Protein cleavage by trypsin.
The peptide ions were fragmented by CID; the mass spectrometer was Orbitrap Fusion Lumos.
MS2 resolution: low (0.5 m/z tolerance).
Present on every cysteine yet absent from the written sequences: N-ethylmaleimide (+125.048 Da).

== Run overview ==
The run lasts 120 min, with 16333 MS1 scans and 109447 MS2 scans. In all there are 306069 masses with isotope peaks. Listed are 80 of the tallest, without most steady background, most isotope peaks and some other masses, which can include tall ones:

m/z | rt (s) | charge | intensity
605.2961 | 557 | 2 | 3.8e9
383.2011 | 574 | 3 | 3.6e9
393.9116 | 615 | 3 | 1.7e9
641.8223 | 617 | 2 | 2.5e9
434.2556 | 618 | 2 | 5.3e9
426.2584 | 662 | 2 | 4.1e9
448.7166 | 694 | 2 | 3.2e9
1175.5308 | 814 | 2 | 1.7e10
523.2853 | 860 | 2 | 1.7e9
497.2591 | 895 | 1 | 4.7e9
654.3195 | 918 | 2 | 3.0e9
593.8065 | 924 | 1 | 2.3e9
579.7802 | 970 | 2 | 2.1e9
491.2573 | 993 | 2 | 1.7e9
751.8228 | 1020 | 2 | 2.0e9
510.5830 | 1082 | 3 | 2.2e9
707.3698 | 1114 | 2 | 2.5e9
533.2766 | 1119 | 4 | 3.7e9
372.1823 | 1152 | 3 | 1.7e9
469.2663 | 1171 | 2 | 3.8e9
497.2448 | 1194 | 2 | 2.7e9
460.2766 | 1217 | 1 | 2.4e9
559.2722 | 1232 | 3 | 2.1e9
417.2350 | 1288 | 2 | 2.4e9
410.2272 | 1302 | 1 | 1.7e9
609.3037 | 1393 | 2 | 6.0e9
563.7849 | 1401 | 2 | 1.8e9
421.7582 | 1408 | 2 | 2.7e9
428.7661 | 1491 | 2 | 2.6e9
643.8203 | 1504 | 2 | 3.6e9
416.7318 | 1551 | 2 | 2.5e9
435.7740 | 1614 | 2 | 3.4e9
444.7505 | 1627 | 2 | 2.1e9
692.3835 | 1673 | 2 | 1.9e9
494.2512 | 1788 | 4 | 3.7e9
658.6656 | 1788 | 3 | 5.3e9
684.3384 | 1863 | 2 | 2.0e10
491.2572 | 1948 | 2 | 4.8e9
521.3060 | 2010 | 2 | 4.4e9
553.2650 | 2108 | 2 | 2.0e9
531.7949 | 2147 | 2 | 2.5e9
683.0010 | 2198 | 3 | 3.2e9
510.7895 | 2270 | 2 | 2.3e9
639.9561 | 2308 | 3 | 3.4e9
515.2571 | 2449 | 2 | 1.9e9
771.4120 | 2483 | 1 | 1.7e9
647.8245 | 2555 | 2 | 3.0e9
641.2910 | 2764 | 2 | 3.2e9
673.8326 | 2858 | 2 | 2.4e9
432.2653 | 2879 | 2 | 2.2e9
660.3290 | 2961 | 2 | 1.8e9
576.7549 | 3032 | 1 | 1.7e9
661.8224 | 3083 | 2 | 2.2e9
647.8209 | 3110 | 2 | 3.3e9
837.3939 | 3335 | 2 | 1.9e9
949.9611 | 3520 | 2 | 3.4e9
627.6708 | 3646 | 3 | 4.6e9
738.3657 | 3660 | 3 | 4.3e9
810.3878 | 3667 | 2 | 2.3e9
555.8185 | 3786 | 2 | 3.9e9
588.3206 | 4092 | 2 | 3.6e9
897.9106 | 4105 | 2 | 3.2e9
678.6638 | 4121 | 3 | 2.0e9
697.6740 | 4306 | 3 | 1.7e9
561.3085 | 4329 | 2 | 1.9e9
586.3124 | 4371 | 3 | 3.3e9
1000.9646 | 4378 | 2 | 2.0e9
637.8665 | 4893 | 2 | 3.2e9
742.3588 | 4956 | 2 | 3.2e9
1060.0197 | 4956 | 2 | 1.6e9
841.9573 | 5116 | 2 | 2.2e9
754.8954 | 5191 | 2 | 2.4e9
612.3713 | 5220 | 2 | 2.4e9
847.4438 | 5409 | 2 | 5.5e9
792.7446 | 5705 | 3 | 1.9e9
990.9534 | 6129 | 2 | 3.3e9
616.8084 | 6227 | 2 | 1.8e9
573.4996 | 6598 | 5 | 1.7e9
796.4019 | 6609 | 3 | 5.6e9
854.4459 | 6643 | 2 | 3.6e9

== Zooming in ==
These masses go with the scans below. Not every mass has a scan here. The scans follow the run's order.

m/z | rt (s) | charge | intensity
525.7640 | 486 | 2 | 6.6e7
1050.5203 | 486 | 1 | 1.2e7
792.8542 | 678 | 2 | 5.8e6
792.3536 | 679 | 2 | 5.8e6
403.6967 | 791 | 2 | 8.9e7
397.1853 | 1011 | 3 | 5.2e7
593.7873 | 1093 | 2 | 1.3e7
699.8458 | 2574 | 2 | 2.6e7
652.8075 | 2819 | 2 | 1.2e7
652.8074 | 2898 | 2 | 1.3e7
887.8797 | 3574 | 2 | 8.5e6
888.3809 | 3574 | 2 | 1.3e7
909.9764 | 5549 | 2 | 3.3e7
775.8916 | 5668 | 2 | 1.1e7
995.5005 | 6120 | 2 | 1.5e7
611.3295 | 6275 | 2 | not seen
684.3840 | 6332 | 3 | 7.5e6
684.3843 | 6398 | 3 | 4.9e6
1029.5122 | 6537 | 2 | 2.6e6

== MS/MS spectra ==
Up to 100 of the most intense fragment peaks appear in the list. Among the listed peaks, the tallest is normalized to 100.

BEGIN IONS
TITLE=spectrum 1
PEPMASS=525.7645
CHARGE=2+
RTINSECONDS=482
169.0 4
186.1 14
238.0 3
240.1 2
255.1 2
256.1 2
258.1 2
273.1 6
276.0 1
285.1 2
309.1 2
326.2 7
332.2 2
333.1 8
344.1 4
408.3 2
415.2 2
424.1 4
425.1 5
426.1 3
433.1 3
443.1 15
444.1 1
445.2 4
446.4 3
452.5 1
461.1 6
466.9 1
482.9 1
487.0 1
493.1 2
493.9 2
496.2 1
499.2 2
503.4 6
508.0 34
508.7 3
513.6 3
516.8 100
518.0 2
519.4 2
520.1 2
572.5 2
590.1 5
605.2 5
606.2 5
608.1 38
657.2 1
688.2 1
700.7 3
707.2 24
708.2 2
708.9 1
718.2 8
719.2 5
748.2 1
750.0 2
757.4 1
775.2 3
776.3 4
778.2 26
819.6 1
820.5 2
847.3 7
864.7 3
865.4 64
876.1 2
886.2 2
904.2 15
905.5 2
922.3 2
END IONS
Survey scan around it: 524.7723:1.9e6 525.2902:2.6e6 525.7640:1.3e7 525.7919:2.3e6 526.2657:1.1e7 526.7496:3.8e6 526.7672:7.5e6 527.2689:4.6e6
Assignment: GQSAVFQGEK
Match confidence: firm
Close rivals: none
Fragment assignments: b(2)-NH3 (169.0); b(2) (186.1); b(3) (273.1); b(4)-H2O (326.2); y(3) (333.1); b(4) (344.1); b(5)-H2O (425.1); y(8) 2+ (433.1); b(5) (443.1); y(4) (461.1); precursor-H2O 2+ (516.8); y(5) (608.1); y(6) (707.2); y(6) isotope (708.2); b(7) (718.2); b(7) isotope (719.2); b(8) (775.2); y(7) (778.2); y(8)-H2O (847.3); y(8) (865.4); b(9) (904.2)

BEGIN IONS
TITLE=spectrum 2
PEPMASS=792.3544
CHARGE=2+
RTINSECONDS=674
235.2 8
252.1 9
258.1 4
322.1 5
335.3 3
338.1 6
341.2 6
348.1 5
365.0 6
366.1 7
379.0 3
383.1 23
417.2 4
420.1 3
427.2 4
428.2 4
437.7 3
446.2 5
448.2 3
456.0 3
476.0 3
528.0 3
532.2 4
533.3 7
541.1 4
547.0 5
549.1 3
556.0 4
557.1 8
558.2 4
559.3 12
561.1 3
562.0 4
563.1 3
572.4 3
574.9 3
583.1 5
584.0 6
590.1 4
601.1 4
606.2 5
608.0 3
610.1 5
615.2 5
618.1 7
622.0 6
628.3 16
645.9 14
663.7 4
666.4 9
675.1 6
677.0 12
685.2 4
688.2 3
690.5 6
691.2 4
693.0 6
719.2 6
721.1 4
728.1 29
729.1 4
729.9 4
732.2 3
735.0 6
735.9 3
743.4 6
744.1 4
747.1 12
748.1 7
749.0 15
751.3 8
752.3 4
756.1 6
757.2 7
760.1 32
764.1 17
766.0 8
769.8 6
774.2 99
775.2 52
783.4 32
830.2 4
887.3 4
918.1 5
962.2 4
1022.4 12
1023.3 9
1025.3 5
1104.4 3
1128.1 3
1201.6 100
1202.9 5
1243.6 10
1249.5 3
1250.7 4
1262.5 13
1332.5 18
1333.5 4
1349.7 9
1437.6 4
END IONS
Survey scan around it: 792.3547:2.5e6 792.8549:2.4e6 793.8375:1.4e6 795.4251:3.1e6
Assignment: NHMPGETEEPSVEK
Match confidence: good
Close rivals: none
Fragment assignments: b(2) (252.1); y(2)-H2O (258.1); b(3)-NH3 (366.1); b(3) (383.1); y(5) (559.3); b(12)-H2O 2+ (645.9); b(6) (666.4); precursor-H2O 2+ (783.4); b(9) (1025.3); y(11) (1201.6); y(12) (1332.5); y(12) isotope (1333.5); b(13) (1437.6)

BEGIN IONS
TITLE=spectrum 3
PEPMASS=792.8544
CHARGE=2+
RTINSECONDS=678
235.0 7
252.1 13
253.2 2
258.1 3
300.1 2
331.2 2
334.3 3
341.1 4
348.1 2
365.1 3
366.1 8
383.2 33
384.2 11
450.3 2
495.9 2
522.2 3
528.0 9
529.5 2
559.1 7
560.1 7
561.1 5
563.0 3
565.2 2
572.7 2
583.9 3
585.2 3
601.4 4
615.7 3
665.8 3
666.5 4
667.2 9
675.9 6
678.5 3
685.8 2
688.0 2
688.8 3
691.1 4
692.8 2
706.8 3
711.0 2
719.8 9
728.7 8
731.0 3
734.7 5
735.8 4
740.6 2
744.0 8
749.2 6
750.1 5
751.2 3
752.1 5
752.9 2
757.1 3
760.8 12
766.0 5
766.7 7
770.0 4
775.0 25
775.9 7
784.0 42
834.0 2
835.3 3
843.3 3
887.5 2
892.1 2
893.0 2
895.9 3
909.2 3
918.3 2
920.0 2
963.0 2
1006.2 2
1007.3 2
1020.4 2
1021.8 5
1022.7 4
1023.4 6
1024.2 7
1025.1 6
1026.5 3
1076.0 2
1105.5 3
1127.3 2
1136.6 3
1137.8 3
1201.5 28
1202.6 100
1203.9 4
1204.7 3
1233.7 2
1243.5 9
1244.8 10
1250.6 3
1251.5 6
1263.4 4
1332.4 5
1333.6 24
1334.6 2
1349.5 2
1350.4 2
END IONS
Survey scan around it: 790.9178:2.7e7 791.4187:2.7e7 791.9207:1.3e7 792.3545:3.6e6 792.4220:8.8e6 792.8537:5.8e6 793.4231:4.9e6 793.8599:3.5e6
Assignment: NHMPGETEEPSVEK picked at isotope +1
Match confidence: firm
Close rivals: none
Fragment assignments: b(2)-NH3 (235.0); b(2) (252.1); y(2)-H2O (258.1); b(3)-H2O (365.1); b(3)-NH3 (366.1); b(3) (383.2); b(3) isotope (384.2); y(12) 2+ (667.2); b(13) 2+ (719.8); b(7)-H2O (749.2); y(8) (918.3); b(10)-NH3 (1105.5); y(11) (1201.5); y(12) (1332.4)

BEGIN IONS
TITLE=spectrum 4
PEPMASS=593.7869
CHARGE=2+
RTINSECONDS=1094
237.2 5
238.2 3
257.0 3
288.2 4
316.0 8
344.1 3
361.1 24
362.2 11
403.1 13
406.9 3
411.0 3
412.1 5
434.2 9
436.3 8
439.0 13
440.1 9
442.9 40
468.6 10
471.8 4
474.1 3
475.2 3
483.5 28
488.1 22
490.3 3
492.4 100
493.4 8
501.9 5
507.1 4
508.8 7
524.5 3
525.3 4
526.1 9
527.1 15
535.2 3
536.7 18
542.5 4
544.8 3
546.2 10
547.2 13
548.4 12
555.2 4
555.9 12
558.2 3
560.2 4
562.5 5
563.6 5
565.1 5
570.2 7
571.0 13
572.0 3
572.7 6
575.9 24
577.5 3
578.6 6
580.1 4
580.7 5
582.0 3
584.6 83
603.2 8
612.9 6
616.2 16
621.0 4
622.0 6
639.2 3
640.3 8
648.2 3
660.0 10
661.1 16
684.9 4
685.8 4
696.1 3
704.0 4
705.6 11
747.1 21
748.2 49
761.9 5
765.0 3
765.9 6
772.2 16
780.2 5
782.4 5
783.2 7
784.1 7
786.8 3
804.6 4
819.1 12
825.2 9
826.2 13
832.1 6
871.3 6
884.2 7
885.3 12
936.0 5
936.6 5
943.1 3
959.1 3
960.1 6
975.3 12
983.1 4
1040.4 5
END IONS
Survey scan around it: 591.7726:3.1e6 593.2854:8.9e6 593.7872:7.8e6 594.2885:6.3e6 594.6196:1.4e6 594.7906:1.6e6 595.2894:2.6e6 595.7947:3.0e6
Assignment: QYFSGGANSVR picked at isotope +1
Match confidence: good
Close rivals: none
Fragment assignments: y(2)-NH3 (257.0); y(3)-NH3 (344.1); y(3) (361.1); a(3) (411.0); b(3) (439.0); y(4) (475.2); b(4) (526.1); y(5) (546.2); b(5)-H2O (565.1); precursor-H2O 2+ (584.6); y(6) (603.2); b(6)-H2O (622.0); y(7) (660.0); y(8) (747.1); b(8) (825.2); y(10)-NH3 (1040.4)

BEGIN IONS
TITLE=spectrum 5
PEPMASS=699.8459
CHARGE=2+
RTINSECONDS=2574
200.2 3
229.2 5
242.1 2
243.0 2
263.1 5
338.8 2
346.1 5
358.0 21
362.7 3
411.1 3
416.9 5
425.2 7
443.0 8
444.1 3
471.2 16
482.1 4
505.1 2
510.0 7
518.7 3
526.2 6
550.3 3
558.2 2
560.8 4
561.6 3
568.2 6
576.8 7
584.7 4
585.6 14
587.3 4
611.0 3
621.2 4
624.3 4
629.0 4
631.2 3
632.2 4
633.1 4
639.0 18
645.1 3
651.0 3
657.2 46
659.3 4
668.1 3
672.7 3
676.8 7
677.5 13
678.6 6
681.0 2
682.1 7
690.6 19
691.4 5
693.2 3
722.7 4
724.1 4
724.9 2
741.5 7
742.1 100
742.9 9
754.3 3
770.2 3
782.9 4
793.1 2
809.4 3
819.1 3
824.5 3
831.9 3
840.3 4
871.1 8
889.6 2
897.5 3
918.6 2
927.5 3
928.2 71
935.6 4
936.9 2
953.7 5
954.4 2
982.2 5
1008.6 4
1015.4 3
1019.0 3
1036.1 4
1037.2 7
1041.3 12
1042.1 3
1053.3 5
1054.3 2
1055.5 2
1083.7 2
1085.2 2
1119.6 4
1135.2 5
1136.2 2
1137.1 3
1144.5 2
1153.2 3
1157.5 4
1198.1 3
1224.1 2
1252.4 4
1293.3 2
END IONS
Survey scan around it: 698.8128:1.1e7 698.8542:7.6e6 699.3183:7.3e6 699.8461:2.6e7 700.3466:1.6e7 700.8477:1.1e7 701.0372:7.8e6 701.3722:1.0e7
Assignment: LDEIGEPDLAGNR
Match confidence: firm
Close rivals: none
Fragment assignments: y(3) (346.1); b(3) (358.0); y(4) (416.9); a(4) (443.0); b(4) (471.2); b(5)-H2O (510.0); y(11) 2+ (585.6); b(6)-H2O (639.0); y(6) (645.1); b(6) (657.2); precursor-H2O 2+ (690.6); y(7)-H2O (724.1); y(7) (742.1); b(7) (754.3); y(8) (871.1); y(9) (928.2); b(9) (982.2); y(10) (1041.3); b(10) (1053.3); b(10) isotope (1054.3)

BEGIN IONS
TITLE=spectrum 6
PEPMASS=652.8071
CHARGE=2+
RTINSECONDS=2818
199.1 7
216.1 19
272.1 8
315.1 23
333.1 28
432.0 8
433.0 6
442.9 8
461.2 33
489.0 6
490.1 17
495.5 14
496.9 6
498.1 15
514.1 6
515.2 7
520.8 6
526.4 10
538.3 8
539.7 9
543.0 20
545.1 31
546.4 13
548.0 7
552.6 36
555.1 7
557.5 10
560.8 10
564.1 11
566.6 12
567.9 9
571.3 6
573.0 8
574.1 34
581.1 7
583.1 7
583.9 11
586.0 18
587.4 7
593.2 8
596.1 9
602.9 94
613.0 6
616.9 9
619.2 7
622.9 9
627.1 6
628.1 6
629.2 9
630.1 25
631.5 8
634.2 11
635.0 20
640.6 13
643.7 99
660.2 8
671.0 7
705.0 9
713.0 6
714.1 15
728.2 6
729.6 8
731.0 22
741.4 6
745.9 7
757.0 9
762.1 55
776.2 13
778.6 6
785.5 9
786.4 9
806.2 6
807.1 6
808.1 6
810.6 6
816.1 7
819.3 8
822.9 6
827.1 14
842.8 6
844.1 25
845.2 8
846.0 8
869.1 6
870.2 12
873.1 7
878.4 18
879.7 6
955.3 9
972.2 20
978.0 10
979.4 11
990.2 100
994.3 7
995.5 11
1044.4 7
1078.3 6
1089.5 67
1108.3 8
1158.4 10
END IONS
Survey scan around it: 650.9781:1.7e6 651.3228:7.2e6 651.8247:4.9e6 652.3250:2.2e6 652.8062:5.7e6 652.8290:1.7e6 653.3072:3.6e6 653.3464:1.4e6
Assignment: TNVCGMIQGTR
Match confidence: firm
Close rivals: none
Fragment assignments: b(2) (216.1); b(3) (315.1); y(3) (333.1); y(4) (461.2); y(8) 2+ (495.5); b(4) (543.0); y(9) 2+ (545.1); y(5) (574.1); b(5)-NH3 (583.1); precursor-H2O 2+ (643.7); y(6) (705.0); b(6)-H2O (713.0); b(6)-NH3 (714.1); b(6) (731.0); y(7) (762.1); b(7)-NH3 (827.1); b(7) (844.1); b(7) isotope (845.2); b(8) (972.2); y(8) (990.2); y(9) (1089.5)

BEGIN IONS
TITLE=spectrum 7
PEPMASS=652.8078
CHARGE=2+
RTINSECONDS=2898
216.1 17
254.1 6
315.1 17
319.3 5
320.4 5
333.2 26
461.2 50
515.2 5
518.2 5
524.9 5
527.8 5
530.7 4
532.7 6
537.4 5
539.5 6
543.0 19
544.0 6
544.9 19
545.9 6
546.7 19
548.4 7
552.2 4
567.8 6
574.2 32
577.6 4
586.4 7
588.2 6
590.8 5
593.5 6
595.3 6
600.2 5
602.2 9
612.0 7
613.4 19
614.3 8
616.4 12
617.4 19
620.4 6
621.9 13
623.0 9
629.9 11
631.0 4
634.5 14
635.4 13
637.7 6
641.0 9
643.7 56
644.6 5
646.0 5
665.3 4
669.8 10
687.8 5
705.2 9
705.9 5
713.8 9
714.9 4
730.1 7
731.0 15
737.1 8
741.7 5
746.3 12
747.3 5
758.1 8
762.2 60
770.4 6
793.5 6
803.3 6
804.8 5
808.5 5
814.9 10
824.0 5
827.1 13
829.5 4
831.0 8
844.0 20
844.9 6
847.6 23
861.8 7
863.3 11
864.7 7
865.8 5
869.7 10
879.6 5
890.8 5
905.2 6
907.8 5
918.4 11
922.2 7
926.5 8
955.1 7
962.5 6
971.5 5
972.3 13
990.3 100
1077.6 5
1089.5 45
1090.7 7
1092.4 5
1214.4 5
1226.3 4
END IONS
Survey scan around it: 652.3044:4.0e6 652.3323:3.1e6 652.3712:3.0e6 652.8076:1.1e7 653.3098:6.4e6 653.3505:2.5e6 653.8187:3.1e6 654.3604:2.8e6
The same precursor as scan 6. Recurring here: scan 6's b(8), y(3), y(4), y(5), y(6), y(7), y(8) and y(9).
Assignment: TNVCGMIQGTR
Match confidence: firm
Close rivals: none
Fragment assignments: b(2) (216.1); b(3) (315.1); y(3) (333.2); y(4) (461.2); b(4) (543.0); b(4) isotope (544.0); y(5) (574.2); b(5) (600.2); y(10) 2+ (602.2); precursor-H2O 2+ (643.7); y(6) (705.2); b(6) (731.0); y(7) (762.2); b(7)-NH3 (827.1); b(7) (844.0); b(7) isotope (844.9); b(8) (972.3); y(8) (990.3); y(9) (1089.5)

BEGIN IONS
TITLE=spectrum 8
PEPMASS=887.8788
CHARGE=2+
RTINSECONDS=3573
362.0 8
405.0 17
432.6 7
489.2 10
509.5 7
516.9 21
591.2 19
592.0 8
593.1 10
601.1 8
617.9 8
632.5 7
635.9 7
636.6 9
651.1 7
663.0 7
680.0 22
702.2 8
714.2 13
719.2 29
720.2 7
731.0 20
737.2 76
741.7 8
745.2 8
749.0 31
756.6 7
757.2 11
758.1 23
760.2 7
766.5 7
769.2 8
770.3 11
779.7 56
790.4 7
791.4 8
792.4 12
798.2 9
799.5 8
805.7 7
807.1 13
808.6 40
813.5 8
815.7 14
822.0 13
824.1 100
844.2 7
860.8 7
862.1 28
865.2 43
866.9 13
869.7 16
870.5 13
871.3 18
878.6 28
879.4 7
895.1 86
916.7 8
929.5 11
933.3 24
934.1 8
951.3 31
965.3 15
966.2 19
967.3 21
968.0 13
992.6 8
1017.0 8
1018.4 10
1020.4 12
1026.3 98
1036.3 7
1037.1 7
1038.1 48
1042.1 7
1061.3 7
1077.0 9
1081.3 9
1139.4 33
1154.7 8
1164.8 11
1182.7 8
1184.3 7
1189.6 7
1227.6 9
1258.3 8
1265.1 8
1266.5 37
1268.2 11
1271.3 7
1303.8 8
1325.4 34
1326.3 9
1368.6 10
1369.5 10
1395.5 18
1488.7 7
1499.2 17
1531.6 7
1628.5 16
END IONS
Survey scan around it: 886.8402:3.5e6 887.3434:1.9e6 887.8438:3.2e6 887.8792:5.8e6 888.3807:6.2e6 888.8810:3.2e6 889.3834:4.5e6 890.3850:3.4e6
Assignment: SAGAYGEIMASGYNCR
Match confidence: firm
Close rivals: none
Fragment assignments: b(6)-H2O (489.2); y(3) (516.9); b(7)-H2O (617.9); b(7) (635.9); y(4) (680.0); b(8)-H2O (731.0); y(5) (737.2); b(8) (749.0); y(6)-NH3 (807.1); y(14) 2+ (808.6); y(6) (824.1); y(15) 2+ (844.2); b(9)-H2O (862.1); precursor-H2O 2+ (878.6); y(7) (895.1); b(10)-H2O (933.3); b(10)-H2O isotope (934.1); b(10) (951.3); y(8) (1026.3); b(11) (1038.1); y(9) (1139.4); b(13) (1258.3); y(10) (1268.2); y(11) (1325.4); y(11) isotope (1326.3)

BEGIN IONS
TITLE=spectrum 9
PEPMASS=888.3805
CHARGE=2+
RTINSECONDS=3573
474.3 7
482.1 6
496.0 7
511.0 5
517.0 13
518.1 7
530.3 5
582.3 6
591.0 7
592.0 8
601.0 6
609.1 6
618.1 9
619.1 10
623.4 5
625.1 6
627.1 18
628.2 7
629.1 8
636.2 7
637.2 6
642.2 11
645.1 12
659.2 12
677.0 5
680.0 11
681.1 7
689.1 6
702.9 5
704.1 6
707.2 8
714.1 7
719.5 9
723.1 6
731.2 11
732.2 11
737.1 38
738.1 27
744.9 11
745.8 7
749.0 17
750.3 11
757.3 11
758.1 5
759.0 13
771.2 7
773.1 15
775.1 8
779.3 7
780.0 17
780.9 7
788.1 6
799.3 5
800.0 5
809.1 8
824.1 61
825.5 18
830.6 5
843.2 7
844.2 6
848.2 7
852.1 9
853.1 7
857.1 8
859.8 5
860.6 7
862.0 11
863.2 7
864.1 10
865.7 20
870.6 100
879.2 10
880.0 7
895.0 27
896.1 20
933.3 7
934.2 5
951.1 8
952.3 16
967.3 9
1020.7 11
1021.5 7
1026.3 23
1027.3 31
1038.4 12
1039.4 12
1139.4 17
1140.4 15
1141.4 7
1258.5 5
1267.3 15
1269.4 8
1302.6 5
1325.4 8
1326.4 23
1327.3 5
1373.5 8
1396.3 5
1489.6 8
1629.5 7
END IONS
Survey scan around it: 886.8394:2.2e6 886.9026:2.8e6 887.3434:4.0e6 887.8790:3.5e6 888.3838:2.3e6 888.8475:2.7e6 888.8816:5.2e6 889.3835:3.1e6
Assignment: SAGAYGEIMASGYNCR picked at isotope +1
Match confidence: good
Close rivals: none
Fragment assignments: y(3) (517.0); b(7)-H2O (618.1); b(7)-NH3 (619.1); b(7) (636.2); y(4) (680.0); b(8)-H2O (731.2); y(5) (737.1); y(12) 2+ (744.9); y(14) 2+ (809.1); y(6) (824.1); b(10)-H2O (933.3); b(10)-H2O isotope (934.2); y(8) (1026.3); b(11) (1038.4); y(9) (1139.4); y(9) isotope (1140.4); b(13) (1258.5); y(11) (1325.4)

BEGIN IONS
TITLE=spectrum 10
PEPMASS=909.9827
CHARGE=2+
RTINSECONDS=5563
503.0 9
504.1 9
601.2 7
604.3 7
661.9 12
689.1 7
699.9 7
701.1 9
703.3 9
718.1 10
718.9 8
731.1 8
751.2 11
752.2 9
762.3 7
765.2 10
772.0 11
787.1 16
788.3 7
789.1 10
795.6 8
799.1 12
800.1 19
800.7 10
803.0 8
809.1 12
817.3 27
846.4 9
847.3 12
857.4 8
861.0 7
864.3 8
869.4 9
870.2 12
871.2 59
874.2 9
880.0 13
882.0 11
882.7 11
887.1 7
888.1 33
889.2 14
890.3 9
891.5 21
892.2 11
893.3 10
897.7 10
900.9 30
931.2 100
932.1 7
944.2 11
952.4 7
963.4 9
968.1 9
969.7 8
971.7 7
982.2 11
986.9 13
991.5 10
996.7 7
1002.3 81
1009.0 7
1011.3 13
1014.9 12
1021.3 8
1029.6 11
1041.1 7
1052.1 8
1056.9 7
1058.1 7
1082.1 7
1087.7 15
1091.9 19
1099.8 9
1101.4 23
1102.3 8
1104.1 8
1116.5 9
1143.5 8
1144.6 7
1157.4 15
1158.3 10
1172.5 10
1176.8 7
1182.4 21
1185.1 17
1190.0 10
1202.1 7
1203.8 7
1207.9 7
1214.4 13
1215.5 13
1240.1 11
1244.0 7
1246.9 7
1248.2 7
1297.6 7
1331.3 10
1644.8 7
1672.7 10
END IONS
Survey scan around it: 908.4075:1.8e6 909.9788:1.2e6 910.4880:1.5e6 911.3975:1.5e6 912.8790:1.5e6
Assignment: NTELFLVAPATADTISR
Match confidence: fair
Close rivals: none
Fragment assignments: b(6)-NH3 (701.1); b(6) (718.1); b(7) (817.3); b(8)-H2O (870.2); precursor-H2O 2+ (900.9); y(9) (931.2); y(9) isotope (932.1); y(10) (1002.3); y(11) (1101.4); y(11) isotope (1102.3); b(11) (1157.4); b(11) isotope (1158.3); y(12) (1214.4); b(16) (1644.8)

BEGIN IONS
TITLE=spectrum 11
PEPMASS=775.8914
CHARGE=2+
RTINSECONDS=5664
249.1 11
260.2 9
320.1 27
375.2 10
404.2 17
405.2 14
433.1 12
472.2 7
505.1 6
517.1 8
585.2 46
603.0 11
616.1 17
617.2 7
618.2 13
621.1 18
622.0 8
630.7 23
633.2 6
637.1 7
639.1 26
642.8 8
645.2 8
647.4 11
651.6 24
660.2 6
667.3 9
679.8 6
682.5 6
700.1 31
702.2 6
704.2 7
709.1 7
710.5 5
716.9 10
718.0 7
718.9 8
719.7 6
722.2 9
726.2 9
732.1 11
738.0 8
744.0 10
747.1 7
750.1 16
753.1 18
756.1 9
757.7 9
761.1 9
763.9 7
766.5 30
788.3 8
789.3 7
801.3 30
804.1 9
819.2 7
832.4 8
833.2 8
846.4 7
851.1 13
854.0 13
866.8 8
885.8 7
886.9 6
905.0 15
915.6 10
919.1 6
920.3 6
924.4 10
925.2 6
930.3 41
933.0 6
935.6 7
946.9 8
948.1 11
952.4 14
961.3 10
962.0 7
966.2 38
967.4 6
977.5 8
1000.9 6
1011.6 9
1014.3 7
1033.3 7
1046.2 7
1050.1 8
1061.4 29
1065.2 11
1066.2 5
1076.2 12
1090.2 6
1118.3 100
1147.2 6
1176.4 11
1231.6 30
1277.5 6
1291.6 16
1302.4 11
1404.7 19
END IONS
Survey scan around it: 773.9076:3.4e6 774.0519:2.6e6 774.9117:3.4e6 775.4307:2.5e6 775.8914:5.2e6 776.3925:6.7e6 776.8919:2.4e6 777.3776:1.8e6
Assignment: TFAIGMETDPIDLK
Match confidence: firm
Close rivals: none
Fragment assignments: b(2) (249.1); y(2) (260.2); b(3) (320.1); y(3) (375.2); b(4) (433.1); b(5)-H2O (472.2); y(5) (585.2); b(6)-H2O (603.0); y(11) 2+ (616.1); b(6) (621.1); b(6) isotope (622.0); y(6) (700.1); b(7)-H2O (732.1); b(7) (750.1); y(7) (801.3); b(8)-H2O (833.2); b(8) (851.1); y(8) (930.3); b(9) (966.2); b(9) isotope (967.4); y(9) (1061.4); y(10) (1118.3); b(11) (1176.4); y(11) (1231.6); b(12) (1291.6); y(12) (1302.4)

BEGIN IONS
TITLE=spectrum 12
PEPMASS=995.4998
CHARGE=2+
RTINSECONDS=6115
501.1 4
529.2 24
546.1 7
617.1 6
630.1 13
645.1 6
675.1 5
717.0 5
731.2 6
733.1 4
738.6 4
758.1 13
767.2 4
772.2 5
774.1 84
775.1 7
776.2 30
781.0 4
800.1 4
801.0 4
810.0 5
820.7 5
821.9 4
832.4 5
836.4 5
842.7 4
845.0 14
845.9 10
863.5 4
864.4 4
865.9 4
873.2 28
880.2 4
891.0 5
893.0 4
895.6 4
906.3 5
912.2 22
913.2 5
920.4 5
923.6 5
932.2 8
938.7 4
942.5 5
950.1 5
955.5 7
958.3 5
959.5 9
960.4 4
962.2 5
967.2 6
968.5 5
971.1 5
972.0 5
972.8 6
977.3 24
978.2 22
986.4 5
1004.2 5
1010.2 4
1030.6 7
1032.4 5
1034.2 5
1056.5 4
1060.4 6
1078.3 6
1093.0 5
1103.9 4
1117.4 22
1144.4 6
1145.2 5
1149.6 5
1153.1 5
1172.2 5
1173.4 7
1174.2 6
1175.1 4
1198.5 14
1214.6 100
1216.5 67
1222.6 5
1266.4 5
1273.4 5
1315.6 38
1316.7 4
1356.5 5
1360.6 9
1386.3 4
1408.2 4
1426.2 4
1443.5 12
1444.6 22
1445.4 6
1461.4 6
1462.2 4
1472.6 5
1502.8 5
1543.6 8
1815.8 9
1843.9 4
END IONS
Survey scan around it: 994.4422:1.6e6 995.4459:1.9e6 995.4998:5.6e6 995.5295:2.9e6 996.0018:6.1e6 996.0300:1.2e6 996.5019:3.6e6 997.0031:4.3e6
Assignment: GFLEVETPMLVGSTPEGAR
Match confidence: firm
Close rivals: none
Fragment assignments: y(5) (529.2); b(5) (546.1); y(6) (630.1); b(7)-H2O (758.1); y(8) (774.1); y(8) isotope (775.1); b(7) (776.2); b(8) or y(9) (873.2); y(11) or b(10) (1117.4); b(11)-H2O (1198.5); y(12) (1214.6); b(11) (1216.5); y(13) (1315.6); y(13) isotope (1316.7); b(13) (1360.6); b(14)-H2O (1443.5); y(14) (1444.6); y(14) isotope (1445.4); y(15) (1543.6); b(18) (1815.8)

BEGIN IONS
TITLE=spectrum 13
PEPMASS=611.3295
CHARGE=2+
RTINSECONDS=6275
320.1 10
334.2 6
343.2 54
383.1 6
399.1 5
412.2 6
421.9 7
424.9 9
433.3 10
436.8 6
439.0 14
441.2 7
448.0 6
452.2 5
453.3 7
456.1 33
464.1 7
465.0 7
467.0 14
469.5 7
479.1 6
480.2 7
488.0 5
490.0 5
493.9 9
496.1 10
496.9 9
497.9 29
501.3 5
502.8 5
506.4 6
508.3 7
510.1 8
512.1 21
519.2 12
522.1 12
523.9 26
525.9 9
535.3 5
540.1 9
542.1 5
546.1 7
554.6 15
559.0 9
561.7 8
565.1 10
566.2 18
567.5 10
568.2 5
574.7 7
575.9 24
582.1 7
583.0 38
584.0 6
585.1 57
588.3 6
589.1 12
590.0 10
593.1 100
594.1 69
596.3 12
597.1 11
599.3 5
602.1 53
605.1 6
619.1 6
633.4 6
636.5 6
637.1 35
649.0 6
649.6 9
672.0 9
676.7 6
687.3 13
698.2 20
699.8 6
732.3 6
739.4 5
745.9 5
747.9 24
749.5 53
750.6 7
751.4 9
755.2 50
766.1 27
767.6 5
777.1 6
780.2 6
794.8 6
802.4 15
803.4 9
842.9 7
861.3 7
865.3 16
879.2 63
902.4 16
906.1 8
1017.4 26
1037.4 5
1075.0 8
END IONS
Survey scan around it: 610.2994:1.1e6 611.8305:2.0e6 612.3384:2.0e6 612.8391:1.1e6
Assignment: GFDFGIEIPVK
Match confidence: firm
Close rivals: none
Fragment assignments: b(3) (320.1); y(3) (343.2); a(4) or y(4)-NH3 (439.0); y(4) (456.1); b(4) (467.0); b(5) (523.9); y(10) 2+ (583.0); y(5) (585.1); precursor-H2O 2+ (602.1); b(6)-H2O (619.1); b(6) (637.1); y(6) (698.2); y(7) (755.2); b(7) (766.1); b(8)-H2O (861.3); b(8) (879.2); y(8) (902.4); y(9) (1017.4)

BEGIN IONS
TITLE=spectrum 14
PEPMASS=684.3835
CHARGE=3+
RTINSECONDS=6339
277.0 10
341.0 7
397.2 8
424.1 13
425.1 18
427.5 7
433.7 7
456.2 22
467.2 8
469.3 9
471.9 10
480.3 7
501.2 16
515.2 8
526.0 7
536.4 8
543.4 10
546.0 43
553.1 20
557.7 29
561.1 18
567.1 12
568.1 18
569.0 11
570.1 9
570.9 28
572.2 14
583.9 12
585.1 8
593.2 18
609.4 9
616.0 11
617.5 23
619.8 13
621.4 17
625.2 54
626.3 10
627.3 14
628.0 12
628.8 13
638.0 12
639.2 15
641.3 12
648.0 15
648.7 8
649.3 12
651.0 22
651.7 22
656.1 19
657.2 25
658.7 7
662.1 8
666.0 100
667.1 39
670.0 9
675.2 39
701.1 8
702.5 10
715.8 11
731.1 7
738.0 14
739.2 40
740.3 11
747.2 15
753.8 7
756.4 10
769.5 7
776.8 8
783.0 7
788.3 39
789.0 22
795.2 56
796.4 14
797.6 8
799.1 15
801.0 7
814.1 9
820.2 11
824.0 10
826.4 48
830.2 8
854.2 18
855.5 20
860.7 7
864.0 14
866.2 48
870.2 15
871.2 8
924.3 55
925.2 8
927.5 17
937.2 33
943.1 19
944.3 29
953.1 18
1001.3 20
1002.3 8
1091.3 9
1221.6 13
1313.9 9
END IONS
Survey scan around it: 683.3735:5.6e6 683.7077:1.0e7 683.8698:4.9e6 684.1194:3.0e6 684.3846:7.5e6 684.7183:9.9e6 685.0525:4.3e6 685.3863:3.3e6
Assignment: RIADLGIDFLAAGIGNIHGK
Match confidence: firm
Close rivals: none
Fragment assignments: b(8) 2+ (427.5); y(9) 2+ (433.7); b(4) (456.2); y(10) 2+ (469.3); b(9) 2+ (501.2); y(11) 2+ (526.0); b(10) 2+ (557.7); y(5) (568.1); b(11) 2+ (593.2); b(12)-H2O 2+ (619.8); y(6) (625.2); y(6) isotope (626.3); b(12) 2+ (628.8); b(13) 2+ or y(13) 2+ (657.2); b(7) (739.2); b(7) isotope (740.3); y(8) (795.2); y(8) isotope (796.4); b(8) (854.2); y(9) (866.2); b(18) 2+ (924.3); y(10) (937.2); b(19) 2+ (953.1); b(9) (1001.3); b(9) isotope (1002.3)

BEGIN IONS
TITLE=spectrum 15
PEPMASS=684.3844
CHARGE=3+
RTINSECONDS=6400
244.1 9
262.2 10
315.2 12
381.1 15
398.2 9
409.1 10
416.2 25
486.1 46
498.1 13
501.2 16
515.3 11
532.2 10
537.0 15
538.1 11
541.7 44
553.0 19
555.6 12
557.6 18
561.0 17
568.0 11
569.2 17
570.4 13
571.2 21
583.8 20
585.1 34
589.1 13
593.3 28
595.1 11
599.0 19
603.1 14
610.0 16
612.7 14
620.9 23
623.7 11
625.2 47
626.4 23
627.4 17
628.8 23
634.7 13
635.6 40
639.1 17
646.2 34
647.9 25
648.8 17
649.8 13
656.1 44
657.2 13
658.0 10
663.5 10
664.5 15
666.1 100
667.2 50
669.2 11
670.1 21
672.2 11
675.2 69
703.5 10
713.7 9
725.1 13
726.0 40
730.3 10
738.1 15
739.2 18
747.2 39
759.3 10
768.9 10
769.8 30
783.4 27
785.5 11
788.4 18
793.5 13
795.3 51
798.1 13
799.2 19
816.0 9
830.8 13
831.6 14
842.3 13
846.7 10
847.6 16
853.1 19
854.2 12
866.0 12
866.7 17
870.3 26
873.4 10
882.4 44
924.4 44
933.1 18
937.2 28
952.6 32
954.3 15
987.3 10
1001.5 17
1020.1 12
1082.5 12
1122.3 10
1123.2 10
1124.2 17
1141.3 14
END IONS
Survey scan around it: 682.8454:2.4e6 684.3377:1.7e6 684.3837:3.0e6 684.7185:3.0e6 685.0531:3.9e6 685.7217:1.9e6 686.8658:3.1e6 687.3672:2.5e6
Same precursor as scan 14. Recurring here: scan 14's b(7), b(9), b(10) 2+, b(11) 2+, b(12) 2+, b(18) 2+, y(6) and y(8).
Assignment: RIADLGIDFLAAGIGNIHGK
Match confidence: firm
Close rivals: none
Fragment assignments: b(10) 2+ (557.6); b(5) (569.2); b(11) 2+ (593.3); y(6) (625.2); b(12) 2+ (628.8); b(19) 3+ (635.6); b(14) 2+ or y(14) 2+ (713.7); y(7) (738.1); b(7) (739.2); y(8) (795.3); b(18) 2+ (924.4); b(9) (1001.5)

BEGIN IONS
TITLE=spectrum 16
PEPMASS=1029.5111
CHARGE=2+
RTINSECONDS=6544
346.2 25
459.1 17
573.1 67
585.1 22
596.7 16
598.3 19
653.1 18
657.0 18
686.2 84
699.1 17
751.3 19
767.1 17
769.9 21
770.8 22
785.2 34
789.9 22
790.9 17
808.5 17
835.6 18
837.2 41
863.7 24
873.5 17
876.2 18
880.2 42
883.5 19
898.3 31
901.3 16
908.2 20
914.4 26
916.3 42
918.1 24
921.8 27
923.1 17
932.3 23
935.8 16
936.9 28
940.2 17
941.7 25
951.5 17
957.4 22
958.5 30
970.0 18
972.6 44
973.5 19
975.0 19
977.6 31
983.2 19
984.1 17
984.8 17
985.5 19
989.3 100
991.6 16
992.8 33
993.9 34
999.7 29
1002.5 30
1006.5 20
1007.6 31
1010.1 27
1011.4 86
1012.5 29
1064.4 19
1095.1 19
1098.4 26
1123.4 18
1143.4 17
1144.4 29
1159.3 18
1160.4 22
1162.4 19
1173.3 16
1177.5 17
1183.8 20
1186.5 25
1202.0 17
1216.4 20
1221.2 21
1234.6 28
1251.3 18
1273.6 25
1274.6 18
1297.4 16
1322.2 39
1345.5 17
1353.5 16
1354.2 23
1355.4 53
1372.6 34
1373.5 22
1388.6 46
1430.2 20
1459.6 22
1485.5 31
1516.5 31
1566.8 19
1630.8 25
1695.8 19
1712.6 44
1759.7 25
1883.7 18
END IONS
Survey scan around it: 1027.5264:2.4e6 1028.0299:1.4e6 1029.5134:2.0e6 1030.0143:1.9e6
Assignment: NAIENGADEIDMVINIGAAK
Match confidence: firm
Close rivals: none
Fragment assignments: y(4) (346.2); y(5) (459.1); y(6) (573.1); b(7)-NH3 (653.1); y(7) (686.2); b(8)-H2O (767.1); y(8) or b(8) (785.2); y(17) 2+ (880.2); y(9)-H2O (898.3); b(9) (914.4); y(9) (916.3); y(18) 2+ (936.9); y(19) 2+ (972.6); y(11) (1144.4); y(12) (1273.6); y(12) isotope (1274.6); b(13)-NH3 (1355.4); b(13) (1372.6); b(13) isotope (1373.5); y(13) (1388.6); y(14) (1459.6); b(14) (1485.5); y(15) (1516.5); y(16) (1630.8); b(16) (1712.6); y(17) (1759.7)

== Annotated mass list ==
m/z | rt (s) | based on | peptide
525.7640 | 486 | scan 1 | GQSAVFQGEK
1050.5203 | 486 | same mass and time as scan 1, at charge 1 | GQSAVFQGEK
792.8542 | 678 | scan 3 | NHMPGETEEPSVEK picked at isotope +1
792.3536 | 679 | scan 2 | NHMPGETEEPSVEK
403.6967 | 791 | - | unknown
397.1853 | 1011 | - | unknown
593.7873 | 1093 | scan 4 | QYFSGGANSVR picked at isotope +1
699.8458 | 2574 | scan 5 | LDEIGEPDLAGNR
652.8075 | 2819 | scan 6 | TNVCGMIQGTR
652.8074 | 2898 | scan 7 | TNVCGMIQGTR
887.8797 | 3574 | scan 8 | SAGAYGEIMASGYNCR
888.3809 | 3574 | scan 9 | SAGAYGEIMASGYNCR picked at isotope +1
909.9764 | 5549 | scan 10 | NTELFLVAPATADTISR (uncertain)
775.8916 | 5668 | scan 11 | TFAIGMETDPIDLK
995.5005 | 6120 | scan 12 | GFLEVETPMLVGSTPEGAR
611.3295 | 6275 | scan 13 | GFDFGIEIPVK
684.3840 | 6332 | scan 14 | RIADLGIDFLAAGIGNIHGK
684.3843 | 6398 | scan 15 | RIADLGIDFLAAGIGNIHGK
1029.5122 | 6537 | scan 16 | NAIENGADEIDMVINIGAAK